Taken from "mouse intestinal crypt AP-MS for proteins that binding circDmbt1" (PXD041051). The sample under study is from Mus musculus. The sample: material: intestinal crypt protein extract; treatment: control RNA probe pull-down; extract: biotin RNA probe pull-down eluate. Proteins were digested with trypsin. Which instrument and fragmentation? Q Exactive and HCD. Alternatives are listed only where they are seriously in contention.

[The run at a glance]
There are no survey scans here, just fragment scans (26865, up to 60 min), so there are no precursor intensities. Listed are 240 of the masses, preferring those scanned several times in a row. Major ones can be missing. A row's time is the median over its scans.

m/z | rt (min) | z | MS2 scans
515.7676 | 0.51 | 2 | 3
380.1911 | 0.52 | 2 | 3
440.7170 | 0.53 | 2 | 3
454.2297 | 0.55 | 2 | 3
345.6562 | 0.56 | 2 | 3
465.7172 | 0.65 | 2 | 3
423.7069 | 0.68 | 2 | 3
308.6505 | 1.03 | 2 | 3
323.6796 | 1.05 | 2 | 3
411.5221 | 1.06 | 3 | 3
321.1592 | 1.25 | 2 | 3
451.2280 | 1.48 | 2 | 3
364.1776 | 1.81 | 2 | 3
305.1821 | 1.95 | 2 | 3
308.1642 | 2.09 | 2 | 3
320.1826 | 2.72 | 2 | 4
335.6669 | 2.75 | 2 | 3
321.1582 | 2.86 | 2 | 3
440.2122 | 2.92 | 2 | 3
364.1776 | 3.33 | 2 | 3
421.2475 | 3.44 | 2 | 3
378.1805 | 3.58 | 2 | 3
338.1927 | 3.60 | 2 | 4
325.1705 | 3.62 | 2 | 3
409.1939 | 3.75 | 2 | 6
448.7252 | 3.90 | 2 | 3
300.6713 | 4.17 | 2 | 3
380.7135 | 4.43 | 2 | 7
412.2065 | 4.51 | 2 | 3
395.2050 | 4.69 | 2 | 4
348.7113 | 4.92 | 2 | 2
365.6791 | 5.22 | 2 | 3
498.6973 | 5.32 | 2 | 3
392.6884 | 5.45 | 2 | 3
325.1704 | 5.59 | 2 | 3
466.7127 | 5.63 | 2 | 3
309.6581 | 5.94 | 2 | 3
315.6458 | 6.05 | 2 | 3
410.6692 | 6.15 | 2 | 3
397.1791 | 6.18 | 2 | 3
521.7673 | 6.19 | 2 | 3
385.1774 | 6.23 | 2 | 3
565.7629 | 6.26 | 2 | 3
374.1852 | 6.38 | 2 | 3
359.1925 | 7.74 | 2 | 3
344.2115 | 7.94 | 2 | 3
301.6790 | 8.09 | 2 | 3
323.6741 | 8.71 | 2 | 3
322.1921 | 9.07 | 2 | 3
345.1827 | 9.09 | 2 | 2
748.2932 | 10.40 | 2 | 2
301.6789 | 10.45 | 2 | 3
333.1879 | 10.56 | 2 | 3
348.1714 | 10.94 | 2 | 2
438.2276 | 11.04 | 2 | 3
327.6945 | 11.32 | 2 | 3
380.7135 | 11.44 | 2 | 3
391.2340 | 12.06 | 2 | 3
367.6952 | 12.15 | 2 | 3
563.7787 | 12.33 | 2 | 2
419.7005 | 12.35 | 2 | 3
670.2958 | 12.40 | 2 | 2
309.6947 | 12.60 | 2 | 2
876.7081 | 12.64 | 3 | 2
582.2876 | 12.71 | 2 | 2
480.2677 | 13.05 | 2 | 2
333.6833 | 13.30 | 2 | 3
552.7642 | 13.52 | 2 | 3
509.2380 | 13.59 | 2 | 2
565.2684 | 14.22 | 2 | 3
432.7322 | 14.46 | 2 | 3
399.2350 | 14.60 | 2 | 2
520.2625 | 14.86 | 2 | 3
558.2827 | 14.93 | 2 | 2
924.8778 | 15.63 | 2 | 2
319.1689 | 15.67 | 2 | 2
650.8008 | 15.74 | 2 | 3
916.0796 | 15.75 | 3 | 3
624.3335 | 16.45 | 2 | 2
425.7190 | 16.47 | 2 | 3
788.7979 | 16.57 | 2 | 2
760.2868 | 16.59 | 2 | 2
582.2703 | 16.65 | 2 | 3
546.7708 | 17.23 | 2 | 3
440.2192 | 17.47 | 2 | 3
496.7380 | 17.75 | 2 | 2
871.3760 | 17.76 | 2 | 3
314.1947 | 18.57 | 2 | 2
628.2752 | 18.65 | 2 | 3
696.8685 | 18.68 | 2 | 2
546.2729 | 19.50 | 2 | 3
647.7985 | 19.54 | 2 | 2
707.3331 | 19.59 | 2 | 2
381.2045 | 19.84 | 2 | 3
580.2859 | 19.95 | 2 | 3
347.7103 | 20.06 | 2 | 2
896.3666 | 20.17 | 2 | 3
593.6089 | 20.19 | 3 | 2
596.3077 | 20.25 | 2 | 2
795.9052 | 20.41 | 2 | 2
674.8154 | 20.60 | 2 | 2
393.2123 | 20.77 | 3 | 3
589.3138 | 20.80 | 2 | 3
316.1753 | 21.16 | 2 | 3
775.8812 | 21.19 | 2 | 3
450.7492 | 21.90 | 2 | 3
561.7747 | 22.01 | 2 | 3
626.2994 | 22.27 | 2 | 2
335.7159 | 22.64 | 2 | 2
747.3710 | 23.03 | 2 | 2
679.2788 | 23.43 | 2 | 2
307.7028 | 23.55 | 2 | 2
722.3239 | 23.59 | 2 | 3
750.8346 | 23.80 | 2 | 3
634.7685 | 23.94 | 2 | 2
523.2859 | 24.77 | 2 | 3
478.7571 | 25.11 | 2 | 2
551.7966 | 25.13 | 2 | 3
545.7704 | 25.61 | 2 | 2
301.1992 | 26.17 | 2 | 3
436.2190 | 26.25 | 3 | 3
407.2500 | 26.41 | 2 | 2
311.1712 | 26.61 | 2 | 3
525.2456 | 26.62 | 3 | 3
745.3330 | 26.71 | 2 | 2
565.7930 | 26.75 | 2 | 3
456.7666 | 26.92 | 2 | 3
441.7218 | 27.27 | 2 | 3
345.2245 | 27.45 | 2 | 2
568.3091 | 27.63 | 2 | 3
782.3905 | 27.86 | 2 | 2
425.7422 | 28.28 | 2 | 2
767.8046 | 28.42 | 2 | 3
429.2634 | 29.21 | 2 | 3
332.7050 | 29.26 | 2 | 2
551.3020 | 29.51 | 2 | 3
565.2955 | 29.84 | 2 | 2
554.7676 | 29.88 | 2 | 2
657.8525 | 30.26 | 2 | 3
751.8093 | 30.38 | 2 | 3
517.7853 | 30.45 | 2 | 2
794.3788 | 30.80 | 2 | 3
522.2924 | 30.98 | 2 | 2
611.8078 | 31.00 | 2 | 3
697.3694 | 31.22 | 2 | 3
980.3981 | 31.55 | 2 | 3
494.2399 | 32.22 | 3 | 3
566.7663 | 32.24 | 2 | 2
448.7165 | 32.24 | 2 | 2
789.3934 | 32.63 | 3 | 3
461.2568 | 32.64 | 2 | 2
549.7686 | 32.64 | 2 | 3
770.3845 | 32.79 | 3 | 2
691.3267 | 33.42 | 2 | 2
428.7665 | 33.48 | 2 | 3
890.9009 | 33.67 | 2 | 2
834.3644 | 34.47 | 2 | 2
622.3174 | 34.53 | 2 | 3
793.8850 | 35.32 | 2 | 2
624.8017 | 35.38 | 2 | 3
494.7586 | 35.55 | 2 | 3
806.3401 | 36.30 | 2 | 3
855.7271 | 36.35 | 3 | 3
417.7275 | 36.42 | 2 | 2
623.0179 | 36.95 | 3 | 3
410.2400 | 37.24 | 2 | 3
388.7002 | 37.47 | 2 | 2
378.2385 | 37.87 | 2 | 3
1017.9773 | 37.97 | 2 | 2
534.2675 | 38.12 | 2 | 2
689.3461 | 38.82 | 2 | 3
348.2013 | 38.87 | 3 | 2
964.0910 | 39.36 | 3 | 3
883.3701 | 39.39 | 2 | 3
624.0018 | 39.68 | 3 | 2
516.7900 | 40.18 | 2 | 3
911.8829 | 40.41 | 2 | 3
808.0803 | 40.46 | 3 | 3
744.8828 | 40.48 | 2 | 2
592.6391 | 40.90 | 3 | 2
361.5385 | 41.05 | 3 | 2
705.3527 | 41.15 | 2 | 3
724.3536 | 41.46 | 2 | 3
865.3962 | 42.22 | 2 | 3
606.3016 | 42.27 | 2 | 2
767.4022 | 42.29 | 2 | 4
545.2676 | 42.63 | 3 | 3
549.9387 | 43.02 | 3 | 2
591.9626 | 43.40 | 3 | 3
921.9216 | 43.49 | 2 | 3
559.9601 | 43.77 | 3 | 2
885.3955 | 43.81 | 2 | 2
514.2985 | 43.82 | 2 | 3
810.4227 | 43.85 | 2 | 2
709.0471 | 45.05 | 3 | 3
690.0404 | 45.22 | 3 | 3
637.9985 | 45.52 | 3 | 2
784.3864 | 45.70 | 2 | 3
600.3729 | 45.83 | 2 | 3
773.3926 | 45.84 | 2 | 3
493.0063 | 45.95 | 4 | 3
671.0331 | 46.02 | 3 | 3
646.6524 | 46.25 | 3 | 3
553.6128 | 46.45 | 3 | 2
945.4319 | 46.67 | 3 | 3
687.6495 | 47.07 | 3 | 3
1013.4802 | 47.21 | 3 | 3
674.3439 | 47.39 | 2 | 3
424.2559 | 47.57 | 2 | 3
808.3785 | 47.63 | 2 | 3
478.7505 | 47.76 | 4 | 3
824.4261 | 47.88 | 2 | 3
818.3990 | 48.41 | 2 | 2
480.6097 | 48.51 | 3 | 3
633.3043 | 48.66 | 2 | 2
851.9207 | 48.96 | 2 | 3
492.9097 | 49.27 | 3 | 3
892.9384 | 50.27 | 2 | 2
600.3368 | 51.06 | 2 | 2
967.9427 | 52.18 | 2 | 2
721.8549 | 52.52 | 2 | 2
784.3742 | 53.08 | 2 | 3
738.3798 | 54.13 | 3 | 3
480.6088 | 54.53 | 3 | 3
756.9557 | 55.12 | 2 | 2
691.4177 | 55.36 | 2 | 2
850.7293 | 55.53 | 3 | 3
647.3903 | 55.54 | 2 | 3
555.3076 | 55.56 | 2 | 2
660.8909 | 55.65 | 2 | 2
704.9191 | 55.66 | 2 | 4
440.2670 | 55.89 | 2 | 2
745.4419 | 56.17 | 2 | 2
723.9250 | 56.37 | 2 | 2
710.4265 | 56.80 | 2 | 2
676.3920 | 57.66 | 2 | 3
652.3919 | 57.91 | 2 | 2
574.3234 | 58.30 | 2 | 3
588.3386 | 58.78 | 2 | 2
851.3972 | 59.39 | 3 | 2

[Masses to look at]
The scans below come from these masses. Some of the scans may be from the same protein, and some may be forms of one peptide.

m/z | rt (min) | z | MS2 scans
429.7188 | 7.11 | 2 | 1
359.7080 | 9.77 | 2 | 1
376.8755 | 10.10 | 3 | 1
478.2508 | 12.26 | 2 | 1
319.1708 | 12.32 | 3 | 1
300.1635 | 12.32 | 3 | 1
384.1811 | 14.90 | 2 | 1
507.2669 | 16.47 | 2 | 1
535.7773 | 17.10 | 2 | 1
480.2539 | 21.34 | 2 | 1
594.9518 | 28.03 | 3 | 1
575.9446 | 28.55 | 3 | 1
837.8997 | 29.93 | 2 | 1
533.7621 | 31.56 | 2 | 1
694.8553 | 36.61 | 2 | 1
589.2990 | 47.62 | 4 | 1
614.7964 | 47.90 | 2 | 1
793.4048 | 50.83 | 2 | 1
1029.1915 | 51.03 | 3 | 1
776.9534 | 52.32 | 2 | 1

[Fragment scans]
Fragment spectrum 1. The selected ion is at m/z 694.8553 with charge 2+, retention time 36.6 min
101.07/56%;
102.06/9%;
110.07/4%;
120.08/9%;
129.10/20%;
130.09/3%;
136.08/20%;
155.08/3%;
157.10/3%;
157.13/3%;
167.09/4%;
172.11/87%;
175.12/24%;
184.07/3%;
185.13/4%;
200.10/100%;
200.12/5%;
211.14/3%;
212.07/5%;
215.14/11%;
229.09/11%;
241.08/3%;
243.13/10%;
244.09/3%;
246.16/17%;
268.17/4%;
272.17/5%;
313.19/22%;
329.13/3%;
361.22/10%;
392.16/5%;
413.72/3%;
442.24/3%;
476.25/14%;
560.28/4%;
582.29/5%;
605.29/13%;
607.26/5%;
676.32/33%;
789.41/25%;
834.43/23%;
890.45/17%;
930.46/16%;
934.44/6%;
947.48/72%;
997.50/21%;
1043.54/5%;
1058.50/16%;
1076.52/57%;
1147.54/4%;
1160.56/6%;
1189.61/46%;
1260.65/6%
Candidate peptides:
* [+57.0215]-AALEGTLAETEAR (confidence 80%)
Annotated peaks:
175.12 y1
246.16 y2
476.25 y4
605.29 y5
676.32 y6
789.41 y7
890.45 y8
947.48 y9
1076.52 y10
1189.61 y11
1260.65 y12
200.10 b2
313.19 b3
930.46 y9-17
1058.50 y10-18
582.29 b6-18
101.07 a1
172.11 a2
157.13 AL-28 internal
185.13 AL internal
215.14 TL internal
243.13 LE internal
102.06 imm E

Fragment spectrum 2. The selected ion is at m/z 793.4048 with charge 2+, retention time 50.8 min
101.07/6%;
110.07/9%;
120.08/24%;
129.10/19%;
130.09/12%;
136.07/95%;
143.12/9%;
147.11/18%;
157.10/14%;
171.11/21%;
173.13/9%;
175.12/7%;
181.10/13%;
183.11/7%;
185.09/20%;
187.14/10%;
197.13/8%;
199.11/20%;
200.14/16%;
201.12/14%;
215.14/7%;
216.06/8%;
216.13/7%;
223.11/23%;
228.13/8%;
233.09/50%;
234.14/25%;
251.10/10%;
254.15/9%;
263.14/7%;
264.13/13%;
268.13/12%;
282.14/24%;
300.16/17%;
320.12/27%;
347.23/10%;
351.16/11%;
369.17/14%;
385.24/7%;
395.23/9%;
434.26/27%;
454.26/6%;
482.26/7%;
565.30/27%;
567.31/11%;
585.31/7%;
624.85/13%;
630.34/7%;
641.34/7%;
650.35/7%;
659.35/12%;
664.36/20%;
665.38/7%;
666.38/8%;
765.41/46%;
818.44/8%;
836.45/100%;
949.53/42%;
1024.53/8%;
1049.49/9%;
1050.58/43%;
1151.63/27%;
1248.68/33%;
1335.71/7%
Candidate peptides:
* YSSPTTIATVMSLSK (confidence 90%)
Annotated peaks:
147.11 y1
234.14 y2
347.23 y3
434.26 y4
565.30 y5
664.36 y6
765.41 y7
836.45 y8
949.53 y9
1050.58 y10
1151.63 y11
1248.68 y12
624.85 y12^2
1335.71 y13
251.10 b2
129.10 y1-18
130.09 y1-17
216.13 y2-18
818.44 y8-18
567.31 y11-18^2
659.35 y13-18^2
233.09 b2-18
320.12 b3-18
223.11 a2
157.10 SP-28 internal
171.11 PT-28 internal
173.13 TV-28 internal
181.10 PT-18 internal
183.11 TV-18 internal
185.09 SP internal
187.14 TI-28 internal
197.13 TI-18 internal
199.11 PT internal
201.12 TV internal
215.14 TI internal
282.14 PTT-18 internal
300.16 PTT internal
385.24 IATV internal
136.07 imm Y

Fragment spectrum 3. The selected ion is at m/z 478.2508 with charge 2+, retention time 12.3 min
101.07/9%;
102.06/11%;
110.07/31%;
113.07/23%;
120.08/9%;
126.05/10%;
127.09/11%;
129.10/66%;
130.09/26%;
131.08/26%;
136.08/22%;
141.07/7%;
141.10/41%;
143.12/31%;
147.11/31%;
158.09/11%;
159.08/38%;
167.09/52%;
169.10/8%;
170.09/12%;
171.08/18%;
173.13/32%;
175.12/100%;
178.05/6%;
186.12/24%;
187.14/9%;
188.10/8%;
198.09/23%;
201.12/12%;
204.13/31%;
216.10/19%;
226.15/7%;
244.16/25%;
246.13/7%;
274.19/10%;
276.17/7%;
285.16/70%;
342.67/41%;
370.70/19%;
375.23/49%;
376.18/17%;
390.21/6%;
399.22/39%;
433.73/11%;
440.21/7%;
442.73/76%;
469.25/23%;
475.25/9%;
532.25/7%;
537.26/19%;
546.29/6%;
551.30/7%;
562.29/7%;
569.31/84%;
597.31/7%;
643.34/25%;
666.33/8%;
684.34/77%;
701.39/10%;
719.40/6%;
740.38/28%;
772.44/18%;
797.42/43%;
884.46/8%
Candidate peptides:
* ASLDH[+57.0215]TVR (confidence 75%)
Annotated peaks:
175.12 y1
274.19 y2
375.23 y3
569.31 y4
285.16 y4^2
684.34 y5
342.67 y5^2
797.42 y6
399.22 y6^2
884.46 y7
442.73 y7^2
159.08 b2
158.09 y1-17
551.30 y4-18
666.33 y5-18
390.21 y6-18^2
433.73 y7-18^2
141.07 b2-18
131.08 a2
244.16 a3
469.25 p-18^2
173.13 SL-28 internal
201.12 SL internal
110.07 imm H

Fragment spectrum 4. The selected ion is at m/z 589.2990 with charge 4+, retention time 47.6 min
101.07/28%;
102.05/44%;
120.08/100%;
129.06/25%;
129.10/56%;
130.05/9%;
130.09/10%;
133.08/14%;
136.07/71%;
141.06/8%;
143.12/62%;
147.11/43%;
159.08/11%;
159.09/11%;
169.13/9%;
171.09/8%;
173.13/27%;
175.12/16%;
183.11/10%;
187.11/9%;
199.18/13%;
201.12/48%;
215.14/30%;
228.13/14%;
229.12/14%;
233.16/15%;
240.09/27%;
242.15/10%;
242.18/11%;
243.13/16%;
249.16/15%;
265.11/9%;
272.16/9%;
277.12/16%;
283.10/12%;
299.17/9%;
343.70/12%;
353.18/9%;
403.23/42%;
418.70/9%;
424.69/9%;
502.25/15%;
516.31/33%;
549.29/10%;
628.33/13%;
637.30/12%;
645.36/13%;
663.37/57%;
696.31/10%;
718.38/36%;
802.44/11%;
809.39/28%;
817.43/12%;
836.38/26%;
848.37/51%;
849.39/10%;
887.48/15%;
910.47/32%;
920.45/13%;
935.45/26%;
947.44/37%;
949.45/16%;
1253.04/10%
Candidate peptides: unknown

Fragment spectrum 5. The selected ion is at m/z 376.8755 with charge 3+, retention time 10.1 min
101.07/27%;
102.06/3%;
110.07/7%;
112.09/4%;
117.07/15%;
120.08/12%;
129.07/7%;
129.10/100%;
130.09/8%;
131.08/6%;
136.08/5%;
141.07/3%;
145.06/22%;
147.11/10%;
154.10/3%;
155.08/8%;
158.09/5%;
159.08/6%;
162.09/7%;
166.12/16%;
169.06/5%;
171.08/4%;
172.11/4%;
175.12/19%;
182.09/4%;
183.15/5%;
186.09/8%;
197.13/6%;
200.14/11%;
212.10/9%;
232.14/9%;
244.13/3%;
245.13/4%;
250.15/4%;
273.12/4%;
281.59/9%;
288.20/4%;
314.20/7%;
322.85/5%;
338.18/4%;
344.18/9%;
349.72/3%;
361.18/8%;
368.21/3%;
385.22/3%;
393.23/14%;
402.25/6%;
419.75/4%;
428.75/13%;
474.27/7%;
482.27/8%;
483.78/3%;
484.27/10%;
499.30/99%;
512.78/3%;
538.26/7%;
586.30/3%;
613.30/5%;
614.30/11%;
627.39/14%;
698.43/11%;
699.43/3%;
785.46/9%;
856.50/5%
Candidate peptides:
* SGQASAKPNLR (confidence 99%)
Annotated peaks:
175.12 y1
288.20 y2
402.25 y3
499.30 y4
250.15 y4^2
627.39 y5
314.20 y5^2
698.43 y6
349.72 y6^2
785.46 y7
393.23 y7^2
856.50 y8
428.75 y8^2
145.06 b2
273.12 b3
158.09 y1-17
385.22 y3-17
482.27 y4-17
419.75 y8-18^2
483.78 y9-18^2
484.27 y9-17^2
512.78 y10-17^2
613.30 b7-17
117.07 a2
131.08 AS-28 internal
141.07 AS-18 internal
159.08 AS internal
186.09 GQ internal
200.14 AK internal
212.10 PN internal
101.07 imm Q
112.09 imm R-17

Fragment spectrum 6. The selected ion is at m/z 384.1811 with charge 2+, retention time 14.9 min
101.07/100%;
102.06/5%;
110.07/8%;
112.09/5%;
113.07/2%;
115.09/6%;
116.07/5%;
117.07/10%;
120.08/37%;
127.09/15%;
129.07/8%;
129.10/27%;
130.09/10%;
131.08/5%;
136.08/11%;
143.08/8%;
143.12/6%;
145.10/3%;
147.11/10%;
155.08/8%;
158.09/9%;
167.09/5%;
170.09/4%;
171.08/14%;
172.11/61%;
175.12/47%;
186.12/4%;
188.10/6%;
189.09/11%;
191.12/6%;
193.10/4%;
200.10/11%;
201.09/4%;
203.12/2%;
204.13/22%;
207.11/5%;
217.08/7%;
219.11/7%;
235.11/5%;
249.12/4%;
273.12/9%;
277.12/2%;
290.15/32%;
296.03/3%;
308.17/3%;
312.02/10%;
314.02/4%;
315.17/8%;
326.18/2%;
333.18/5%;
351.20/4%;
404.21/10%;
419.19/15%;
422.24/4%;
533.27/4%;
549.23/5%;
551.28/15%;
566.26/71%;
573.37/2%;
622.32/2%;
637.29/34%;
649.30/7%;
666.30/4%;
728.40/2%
Candidate peptides:
* TDFAEGK (confidence 99%)
Annotated peaks:
147.11 y1
204.13 y2
333.18 y3
404.21 y4
551.28 y5
666.30 y6
217.08 b2
129.10 y1-18
130.09 y1-17
186.12 y2-18
315.17 y3-18
533.27 y5-18
189.09 a2
102.06 imm E
120.08 imm F

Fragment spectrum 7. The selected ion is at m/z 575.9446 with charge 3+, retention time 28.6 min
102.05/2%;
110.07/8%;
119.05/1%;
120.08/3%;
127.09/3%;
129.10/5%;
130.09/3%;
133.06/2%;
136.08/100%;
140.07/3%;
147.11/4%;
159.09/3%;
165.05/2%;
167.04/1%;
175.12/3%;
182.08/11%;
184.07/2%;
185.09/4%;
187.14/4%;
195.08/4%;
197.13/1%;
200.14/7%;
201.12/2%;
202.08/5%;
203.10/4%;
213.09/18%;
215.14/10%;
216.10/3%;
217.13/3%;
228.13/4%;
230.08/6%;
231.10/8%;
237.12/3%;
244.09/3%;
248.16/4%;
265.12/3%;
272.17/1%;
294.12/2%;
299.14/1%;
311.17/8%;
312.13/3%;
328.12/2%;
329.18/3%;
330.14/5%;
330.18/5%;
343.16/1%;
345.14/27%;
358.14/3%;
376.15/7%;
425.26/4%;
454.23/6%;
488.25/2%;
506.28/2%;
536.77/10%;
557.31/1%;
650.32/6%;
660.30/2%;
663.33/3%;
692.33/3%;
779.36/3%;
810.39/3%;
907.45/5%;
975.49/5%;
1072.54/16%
Candidate peptides:
* NDISSHPPVEGSYAPR (confidence 99%)
Annotated peaks:
175.12 y1
272.17 y2
506.28 y4
650.32 y6
779.36 y7
975.49 y9
488.25 y9^2
1072.54 y10
536.77 y10^2
692.33 y13^2
230.08 b2
343.16 b3
202.08 a2
197.13 PV internal
201.12 IS internal
294.12 SSH-18 internal
312.13 SSH internal
102.05 imm E
110.07 imm H
136.08 imm Y

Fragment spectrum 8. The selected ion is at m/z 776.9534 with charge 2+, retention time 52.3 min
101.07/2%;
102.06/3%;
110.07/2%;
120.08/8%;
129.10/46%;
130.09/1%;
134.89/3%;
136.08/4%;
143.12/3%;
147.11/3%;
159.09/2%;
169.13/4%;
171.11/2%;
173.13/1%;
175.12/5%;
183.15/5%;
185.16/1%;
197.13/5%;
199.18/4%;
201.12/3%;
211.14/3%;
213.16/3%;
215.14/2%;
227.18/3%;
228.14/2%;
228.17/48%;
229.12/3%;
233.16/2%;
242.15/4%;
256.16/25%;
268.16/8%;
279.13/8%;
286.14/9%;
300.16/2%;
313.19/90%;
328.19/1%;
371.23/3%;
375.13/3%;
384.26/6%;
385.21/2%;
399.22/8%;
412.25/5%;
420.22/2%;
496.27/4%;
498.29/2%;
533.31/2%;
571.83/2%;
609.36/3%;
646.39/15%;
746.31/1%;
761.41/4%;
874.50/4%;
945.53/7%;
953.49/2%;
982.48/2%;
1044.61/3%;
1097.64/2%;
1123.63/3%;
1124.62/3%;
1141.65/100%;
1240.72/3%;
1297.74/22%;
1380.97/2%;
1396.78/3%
Candidate peptides:
* [+57.0215]-VVGVPVALDLITSGR (confidence 70%)
Annotated peaks:
175.12 y1
420.22 y4
533.31 y5
646.39 y6
761.41 y7
874.50 y8
945.53 y9
1044.61 y10
1141.65 y11
1240.72 y12
1297.74 y13
256.16 b2
313.19 b3
412.25 b4
1123.63 y11-18
1124.62 y11-17
129.10 a1
228.17 a2
384.26 a4
143.12 VA-28 internal
169.13 VP-28 internal
171.11 VA internal
197.13 VP internal
199.18 LI-28 internal
201.12 LD-28 internal
215.14 IT internal
227.18 LI internal
229.12 LD internal
268.16 PVA internal
300.16 ALD internal
399.22 VALD internal
496.27 PVALD internal
609.36 PVALDL internal

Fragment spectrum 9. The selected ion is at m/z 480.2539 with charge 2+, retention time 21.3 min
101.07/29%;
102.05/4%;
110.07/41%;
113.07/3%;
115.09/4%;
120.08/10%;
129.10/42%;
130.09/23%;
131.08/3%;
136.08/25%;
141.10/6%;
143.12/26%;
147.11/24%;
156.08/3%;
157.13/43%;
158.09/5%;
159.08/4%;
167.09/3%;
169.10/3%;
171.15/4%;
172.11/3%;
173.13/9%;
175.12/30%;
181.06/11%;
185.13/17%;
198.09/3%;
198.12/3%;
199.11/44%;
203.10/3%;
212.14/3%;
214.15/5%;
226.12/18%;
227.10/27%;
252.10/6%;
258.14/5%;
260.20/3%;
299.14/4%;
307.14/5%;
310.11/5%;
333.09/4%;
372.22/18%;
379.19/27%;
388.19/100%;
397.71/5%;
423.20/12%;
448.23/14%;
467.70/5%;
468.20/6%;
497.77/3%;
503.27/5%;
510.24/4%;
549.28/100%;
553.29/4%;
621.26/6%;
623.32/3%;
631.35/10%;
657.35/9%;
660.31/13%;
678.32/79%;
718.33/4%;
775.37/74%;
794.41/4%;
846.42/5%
Candidate peptides:
* LAPETC[+71.0371]VR (confidence 75%)
Annotated peaks:
175.12 y1
448.23 y3
549.28 y4
678.32 y5
775.37 y6
388.19 y6^2
846.42 y7
185.13 b2
158.09 y1-17
660.31 y5-18
379.19 y6-18^2
157.13 a2
141.10 AP-28 internal
169.10 AP internal
199.11 PE-28 internal
227.10 PE internal
102.05 imm E

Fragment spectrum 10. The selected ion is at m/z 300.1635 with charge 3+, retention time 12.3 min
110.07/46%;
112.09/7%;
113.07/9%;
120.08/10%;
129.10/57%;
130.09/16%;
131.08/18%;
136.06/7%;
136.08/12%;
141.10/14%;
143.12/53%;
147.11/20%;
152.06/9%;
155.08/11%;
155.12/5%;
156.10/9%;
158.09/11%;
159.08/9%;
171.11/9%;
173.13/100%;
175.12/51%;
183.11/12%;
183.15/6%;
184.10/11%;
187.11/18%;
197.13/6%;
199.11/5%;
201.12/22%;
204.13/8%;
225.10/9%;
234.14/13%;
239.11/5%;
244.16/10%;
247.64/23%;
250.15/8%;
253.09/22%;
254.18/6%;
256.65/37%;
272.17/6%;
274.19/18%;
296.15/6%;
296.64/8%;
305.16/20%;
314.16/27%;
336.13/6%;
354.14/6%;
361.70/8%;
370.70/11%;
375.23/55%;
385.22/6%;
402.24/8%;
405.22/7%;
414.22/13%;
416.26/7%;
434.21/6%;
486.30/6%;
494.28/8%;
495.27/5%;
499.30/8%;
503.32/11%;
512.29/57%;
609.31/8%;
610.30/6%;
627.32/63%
Candidate peptides:
* ASLDHTVR (confidence 99%)
Annotated peaks:
175.12 y1
274.19 y2
375.23 y3
512.29 y4
256.65 y4^2
627.32 y5
314.16 y5^2
370.70 y6^2
414.22 y7^2
159.08 b2
158.09 y1-17
494.28 y4-18
247.64 y4-18^2
609.31 y5-18
305.16 y5-18^2
361.70 y6-18^2
405.22 y7-18^2
131.08 a2
244.16 a3
173.13 SL-28 internal
183.11 SL-18 internal
201.12 SL internal
225.10 DH-28 internal
239.11 HT internal
253.09 DH internal
336.13 DHT-18 internal
354.14 DHT internal
110.07 imm H
112.09 imm R-17

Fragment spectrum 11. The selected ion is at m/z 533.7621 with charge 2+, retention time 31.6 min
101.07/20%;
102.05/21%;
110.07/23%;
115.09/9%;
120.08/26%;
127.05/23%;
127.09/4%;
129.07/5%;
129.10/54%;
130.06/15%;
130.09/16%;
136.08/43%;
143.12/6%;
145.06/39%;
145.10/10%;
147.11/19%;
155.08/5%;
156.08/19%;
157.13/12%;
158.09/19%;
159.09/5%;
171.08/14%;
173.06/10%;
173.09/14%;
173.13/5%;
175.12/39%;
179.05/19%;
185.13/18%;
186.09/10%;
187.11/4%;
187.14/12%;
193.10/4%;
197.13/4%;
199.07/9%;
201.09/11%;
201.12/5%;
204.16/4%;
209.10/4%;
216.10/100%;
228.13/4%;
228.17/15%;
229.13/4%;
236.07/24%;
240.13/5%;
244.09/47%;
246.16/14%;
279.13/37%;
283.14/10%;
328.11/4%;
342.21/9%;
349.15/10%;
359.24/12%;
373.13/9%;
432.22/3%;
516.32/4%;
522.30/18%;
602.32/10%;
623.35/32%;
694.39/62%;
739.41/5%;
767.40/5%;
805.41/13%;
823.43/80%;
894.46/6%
Candidate peptides:
* [+57.0215]-DAEATYLAR (confidence 85%)
Annotated peaks:
175.12 y1
246.16 y2
359.24 y3
522.30 y4
623.35 y5
694.39 y6
823.43 y7
894.46 y8
173.06 b1
244.09 b2
373.13 b3
158.09 y1-17
229.13 y2-17
342.21 y3-17
145.06 a1
216.10 a2
145.10 AT-28 internal
155.08 AT-18 internal
157.13 LA-28 internal
173.09 AT internal
185.13 LA internal
201.09 AE internal
102.05 imm E
136.08 imm Y

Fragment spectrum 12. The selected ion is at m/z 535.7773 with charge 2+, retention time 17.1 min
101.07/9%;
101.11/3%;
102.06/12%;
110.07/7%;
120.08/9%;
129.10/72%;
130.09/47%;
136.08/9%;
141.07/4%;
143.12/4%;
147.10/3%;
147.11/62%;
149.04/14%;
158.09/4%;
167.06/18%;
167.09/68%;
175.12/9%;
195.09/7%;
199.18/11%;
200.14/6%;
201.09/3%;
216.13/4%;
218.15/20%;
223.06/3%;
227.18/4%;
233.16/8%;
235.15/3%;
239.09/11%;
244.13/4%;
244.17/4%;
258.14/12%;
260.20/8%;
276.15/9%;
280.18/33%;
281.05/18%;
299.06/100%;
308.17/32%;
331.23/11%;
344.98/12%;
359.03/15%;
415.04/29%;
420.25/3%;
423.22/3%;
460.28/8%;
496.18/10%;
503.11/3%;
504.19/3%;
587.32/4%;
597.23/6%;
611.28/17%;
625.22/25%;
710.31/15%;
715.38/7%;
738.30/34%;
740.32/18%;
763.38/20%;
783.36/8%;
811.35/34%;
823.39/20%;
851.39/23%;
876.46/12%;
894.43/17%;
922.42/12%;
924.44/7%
Candidate peptides:
* H[+57.0215]ISTDEALK (confidence 55%)
* [+57.0215]-HISTDEALK (confidence 35%)
Annotated peaks under the best match:
147.11 y1
260.20 y2
331.23 y3
460.28 y4
763.38 y7
876.46 y8
308.17 b2
611.28 b5
740.32 b6
811.35 b7
924.44 b8
129.10 y1-18
130.09 y1-17
167.09 a1
280.18 a2
783.36 a7
101.11 imm K
102.06 imm E
110.07 imm H

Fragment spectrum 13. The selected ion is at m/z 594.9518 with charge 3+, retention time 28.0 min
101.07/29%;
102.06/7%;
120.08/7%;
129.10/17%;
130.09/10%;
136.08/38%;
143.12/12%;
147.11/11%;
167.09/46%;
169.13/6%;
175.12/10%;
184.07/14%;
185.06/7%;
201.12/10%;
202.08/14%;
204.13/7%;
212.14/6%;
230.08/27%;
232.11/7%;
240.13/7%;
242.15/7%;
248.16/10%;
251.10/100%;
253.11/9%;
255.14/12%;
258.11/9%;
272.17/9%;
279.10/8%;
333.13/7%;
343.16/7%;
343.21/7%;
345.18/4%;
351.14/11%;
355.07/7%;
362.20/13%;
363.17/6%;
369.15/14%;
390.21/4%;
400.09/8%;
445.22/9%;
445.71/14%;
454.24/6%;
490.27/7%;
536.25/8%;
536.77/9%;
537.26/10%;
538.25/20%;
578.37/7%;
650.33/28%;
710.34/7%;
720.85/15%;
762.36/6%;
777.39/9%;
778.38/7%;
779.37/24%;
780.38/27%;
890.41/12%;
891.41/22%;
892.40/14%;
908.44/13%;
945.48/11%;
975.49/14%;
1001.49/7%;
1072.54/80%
Compared with scan 7, the neutral mass is about 57.02 Da heavier. Shared peaks include that scan's b3, y1, y2, y6, y7, y9, y10 and y10^2. Moved by the same mass, divided by the ion's charge: scan 7's y13^2 to 720.85.
Candidate peptides:
* NDISSH[+57.0215]PPVEGSYAPR (confidence 70%)
Annotated peaks:
175.12 y1
272.17 y2
343.21 y3
650.33 y6
779.37 y7
975.49 y9
1072.54 y10
536.77 y10^2
720.85 y13^2
777.39 y14^2
230.08 b2
343.16 b3
255.14 y2-17
202.08 a2
351.14 SSH[+57.0215]-18 internal
369.15 SSH[+57.0215] internal
102.06 imm E
136.08 imm Y

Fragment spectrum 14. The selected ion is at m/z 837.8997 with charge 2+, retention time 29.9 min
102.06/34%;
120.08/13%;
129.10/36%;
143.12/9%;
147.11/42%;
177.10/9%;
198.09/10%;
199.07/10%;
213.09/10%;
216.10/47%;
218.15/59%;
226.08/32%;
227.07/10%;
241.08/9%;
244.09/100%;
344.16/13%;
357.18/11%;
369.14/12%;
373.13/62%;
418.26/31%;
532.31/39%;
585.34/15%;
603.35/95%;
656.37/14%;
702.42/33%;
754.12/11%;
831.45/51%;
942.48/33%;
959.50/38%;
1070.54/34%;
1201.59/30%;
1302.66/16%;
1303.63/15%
Candidate peptides:
* NEETNQQEVANSLAK (confidence 99%)
Annotated peaks:
147.11 y1
218.15 y2
418.26 y4
532.31 y5
603.35 y6
702.42 y7
831.45 y8
959.50 y9
1302.66 y12
244.09 b2
373.13 b3
129.10 y1-18
585.34 y6-18
942.48 y9-17
1070.54 y10-17
226.08 b2-18
227.07 b2-17
216.10 a2
344.16 TNQ internal
357.18 QEV internal
102.06 imm E

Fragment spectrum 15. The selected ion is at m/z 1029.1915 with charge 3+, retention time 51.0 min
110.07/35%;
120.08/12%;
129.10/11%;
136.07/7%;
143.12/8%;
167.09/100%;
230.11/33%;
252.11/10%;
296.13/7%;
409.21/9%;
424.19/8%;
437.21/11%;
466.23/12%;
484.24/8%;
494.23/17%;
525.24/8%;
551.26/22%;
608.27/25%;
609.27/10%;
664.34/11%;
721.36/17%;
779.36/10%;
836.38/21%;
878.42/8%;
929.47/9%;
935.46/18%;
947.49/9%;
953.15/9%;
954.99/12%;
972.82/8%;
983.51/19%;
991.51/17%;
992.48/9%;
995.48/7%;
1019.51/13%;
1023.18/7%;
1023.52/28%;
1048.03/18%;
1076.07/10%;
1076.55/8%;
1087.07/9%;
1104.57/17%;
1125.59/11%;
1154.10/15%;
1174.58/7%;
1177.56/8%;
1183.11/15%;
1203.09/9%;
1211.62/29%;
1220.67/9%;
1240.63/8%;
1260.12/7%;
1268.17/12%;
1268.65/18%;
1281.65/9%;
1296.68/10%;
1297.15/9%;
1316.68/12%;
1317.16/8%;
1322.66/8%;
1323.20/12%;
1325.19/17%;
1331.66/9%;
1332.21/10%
Candidate peptides: none found

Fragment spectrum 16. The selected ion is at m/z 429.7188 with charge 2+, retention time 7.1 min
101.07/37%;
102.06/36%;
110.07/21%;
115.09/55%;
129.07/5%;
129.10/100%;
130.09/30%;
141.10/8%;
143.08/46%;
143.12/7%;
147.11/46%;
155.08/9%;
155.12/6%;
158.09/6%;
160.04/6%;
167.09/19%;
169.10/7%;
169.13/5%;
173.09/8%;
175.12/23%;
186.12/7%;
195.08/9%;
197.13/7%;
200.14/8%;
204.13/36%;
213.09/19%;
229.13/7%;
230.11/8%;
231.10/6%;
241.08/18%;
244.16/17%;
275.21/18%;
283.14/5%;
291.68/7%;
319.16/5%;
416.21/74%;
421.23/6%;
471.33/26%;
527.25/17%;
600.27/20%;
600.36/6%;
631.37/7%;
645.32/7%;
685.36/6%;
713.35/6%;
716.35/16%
Candidate peptides:
* AAATQPDGK (confidence 99%)
Annotated peaks:
147.11 y1
204.13 y2
319.16 y3
416.21 y4
645.32 y6
716.35 y7
143.08 b2
129.10 y1-18
130.09 y1-17
527.25 y5-17
115.09 a2
186.12 a3
155.08 AT-18 internal
173.09 AT internal
213.09 PD internal
230.11 TQ internal
101.07 imm Q

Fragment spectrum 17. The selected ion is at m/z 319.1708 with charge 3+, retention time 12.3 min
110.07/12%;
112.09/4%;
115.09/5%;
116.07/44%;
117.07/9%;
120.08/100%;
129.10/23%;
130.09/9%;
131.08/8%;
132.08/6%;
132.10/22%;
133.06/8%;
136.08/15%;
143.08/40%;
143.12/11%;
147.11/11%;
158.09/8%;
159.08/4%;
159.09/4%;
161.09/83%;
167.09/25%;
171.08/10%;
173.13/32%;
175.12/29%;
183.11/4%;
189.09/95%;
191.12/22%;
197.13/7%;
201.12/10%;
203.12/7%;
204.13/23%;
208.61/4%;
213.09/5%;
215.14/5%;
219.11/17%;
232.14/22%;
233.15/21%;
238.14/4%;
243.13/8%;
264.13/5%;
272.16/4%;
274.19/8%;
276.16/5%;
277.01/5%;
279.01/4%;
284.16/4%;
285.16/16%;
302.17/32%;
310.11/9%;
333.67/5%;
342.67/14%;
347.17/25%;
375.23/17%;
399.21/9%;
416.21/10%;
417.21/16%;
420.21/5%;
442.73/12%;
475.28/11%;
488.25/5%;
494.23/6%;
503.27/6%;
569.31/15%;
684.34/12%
Relative to scan 10, this peptide measures about 57.02 Da heavier. Shared peaks include that scan's b2, y1, y2 and y3. Shifted by that mass, divided by the ion's charge: scan 10's y4 to 569.31, y4^2 to 285.16, y5 to 684.34, y5^2 to 342.67, y6^2 to 399.21.
Candidate peptides:
* ASLDH[+57.0215]TVR (confidence 90%)
Annotated peaks:
175.12 y1
274.19 y2
375.23 y3
569.31 y4
285.16 y4^2
684.34 y5
342.67 y5^2
399.21 y6^2
442.73 y7^2
159.08 b2
272.16 b3
158.09 y1-17
276.16 y4-18^2
333.67 y5-18^2
131.08 a2
110.07 imm H
112.09 imm R-17

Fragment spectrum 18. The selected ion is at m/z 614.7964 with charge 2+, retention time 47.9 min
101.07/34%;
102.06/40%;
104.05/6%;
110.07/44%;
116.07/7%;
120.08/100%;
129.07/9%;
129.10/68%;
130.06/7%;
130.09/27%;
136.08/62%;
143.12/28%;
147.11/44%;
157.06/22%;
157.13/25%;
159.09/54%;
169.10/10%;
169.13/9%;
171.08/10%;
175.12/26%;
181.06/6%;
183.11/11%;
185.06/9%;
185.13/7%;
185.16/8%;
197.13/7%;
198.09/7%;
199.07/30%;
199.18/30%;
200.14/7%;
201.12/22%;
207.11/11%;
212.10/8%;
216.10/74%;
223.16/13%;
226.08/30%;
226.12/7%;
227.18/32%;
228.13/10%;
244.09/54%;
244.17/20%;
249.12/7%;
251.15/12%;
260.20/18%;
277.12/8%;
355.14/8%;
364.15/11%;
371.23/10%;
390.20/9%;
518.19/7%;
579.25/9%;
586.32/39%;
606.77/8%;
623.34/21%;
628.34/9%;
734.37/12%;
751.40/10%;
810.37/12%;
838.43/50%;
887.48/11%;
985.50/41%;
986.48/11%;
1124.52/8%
Candidate peptides: not identified

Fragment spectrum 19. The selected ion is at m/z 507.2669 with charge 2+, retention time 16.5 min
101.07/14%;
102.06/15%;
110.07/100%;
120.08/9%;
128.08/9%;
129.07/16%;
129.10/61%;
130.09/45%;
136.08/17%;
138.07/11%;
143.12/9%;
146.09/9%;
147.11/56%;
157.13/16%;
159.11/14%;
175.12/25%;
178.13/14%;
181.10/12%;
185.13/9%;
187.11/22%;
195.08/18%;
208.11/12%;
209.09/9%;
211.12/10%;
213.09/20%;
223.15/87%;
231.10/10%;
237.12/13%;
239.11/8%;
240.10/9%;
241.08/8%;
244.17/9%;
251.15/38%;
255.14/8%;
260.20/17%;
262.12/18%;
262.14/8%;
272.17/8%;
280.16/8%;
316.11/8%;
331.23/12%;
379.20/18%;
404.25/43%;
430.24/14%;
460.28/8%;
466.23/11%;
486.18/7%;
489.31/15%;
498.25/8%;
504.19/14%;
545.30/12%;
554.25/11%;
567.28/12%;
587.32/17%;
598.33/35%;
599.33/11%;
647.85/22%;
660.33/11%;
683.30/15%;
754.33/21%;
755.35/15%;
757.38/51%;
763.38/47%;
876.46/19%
Candidate peptides:
* HISTDEALK (confidence 99%)
Annotated peaks:
147.11 y1
260.20 y2
331.23 y3
460.28 y4
763.38 y7
251.15 b2
554.25 b5
683.30 b6
754.33 b7
129.10 y1-18
130.09 y1-17
223.15 a2
316.11 DEA internal
102.06 imm E
110.07 imm H

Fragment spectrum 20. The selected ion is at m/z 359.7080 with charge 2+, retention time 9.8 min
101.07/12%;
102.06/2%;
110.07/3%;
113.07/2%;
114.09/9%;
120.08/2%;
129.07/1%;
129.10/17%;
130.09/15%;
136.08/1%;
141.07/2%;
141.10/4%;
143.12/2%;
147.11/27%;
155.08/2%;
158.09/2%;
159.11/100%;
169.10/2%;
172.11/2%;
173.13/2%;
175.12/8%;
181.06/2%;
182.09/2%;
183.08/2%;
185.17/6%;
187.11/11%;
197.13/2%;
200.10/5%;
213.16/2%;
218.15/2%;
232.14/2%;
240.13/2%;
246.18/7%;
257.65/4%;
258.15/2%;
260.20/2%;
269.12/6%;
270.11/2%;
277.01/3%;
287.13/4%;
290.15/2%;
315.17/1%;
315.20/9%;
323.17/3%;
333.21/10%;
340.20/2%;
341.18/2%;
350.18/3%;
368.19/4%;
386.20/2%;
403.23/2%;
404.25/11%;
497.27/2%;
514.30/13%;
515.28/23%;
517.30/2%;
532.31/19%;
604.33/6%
Candidate peptides:
* SVQASVK (confidence 98%)
Annotated peaks:
147.11 y1
246.18 y2
333.21 y3
404.25 y4
532.31 y5
187.11 b2
315.17 b3
386.20 b4
129.10 y1-18
130.09 y1-17
315.20 y3-18
514.30 y5-18
515.28 y5-17
257.65 y5-18^2
258.15 y5-17^2
169.10 b2-18
368.19 b4-18
159.11 a2
172.11 QA-28 internal
200.10 QA internal
269.12 QAS-18 internal
287.13 QAS internal
101.07 imm Q

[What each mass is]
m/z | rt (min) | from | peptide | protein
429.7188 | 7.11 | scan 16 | AAATQPDGK | Snd1
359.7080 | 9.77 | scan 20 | SVQASVK | Ehhadh
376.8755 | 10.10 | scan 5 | SGQASAKPNLR | Ehhadh
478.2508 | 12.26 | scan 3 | ASLDH[+57.0215]TVR (uncertain) | Ehhadh, if the peptide is right
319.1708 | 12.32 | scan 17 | ASLDH[+57.0215]TVR | Ehhadh
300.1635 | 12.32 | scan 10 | ASLDHTVR | Ehhadh
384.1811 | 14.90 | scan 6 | TDFAEGK | Dnajc13
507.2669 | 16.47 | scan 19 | HISTDEALK | Ehhadh
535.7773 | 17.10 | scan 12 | H[+57.0215]ISTDEALK (site uncertain) | Ehhadh
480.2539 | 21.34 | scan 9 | LAPETC[+71.0371]VR (uncertain) | Ehhadh, if the peptide is right
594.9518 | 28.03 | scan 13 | NDISSH[+57.0215]PPVEGSYAPR (uncertain) | Snd1, if the peptide is right
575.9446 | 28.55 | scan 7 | NDISSHPPVEGSYAPR | Snd1
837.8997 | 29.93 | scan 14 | NEETNQQEVANSLAK | Dnajc13
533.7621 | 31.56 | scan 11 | [+57.0215]-DAEATYLAR | Krt19 (or a close relative)
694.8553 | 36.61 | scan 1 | [+57.0215]-AALEGTLAETEAR (uncertain) | Krt19 (or a close relative), if the peptide is right
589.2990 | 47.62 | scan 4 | unknown | -
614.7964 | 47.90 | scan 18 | unknown | -
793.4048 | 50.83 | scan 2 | YSSPTTIATVMSLSK | Ehhadh
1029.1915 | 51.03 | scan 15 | unknown | -
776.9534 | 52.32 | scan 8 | [+57.0215]-VVGVPVALDLITSGR (uncertain) | Ehhadh, if the peptide is right

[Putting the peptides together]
- Scans 2, 5, 10, 12, 17, 19 and 20: 5 peptides of Peroxisomal bifunctional enzyme (Ehhadh, Q9DBM2). These scans cover residues 39-46, 155-163, 234-240, 349-359 and 445-459 of its 718 residues. Scans 3, 8 and 9 may belong here too.
- Scans 6 and 14: 2 peptides of DnaJ heat shock protein family (Hsp40) member C13 (Dnajc13, D4AFX7). These scans cover residues 102-108 and 1571-1585 of its 2248 residues.
- Scans 7 and 16: 2 peptides of Staphylococcal nuclease domain-containing protein 1 (Snd1, Q78PY7). These scans cover residues 63-71 and 716-731 of its 910 residues. Scan 13 may belong here too.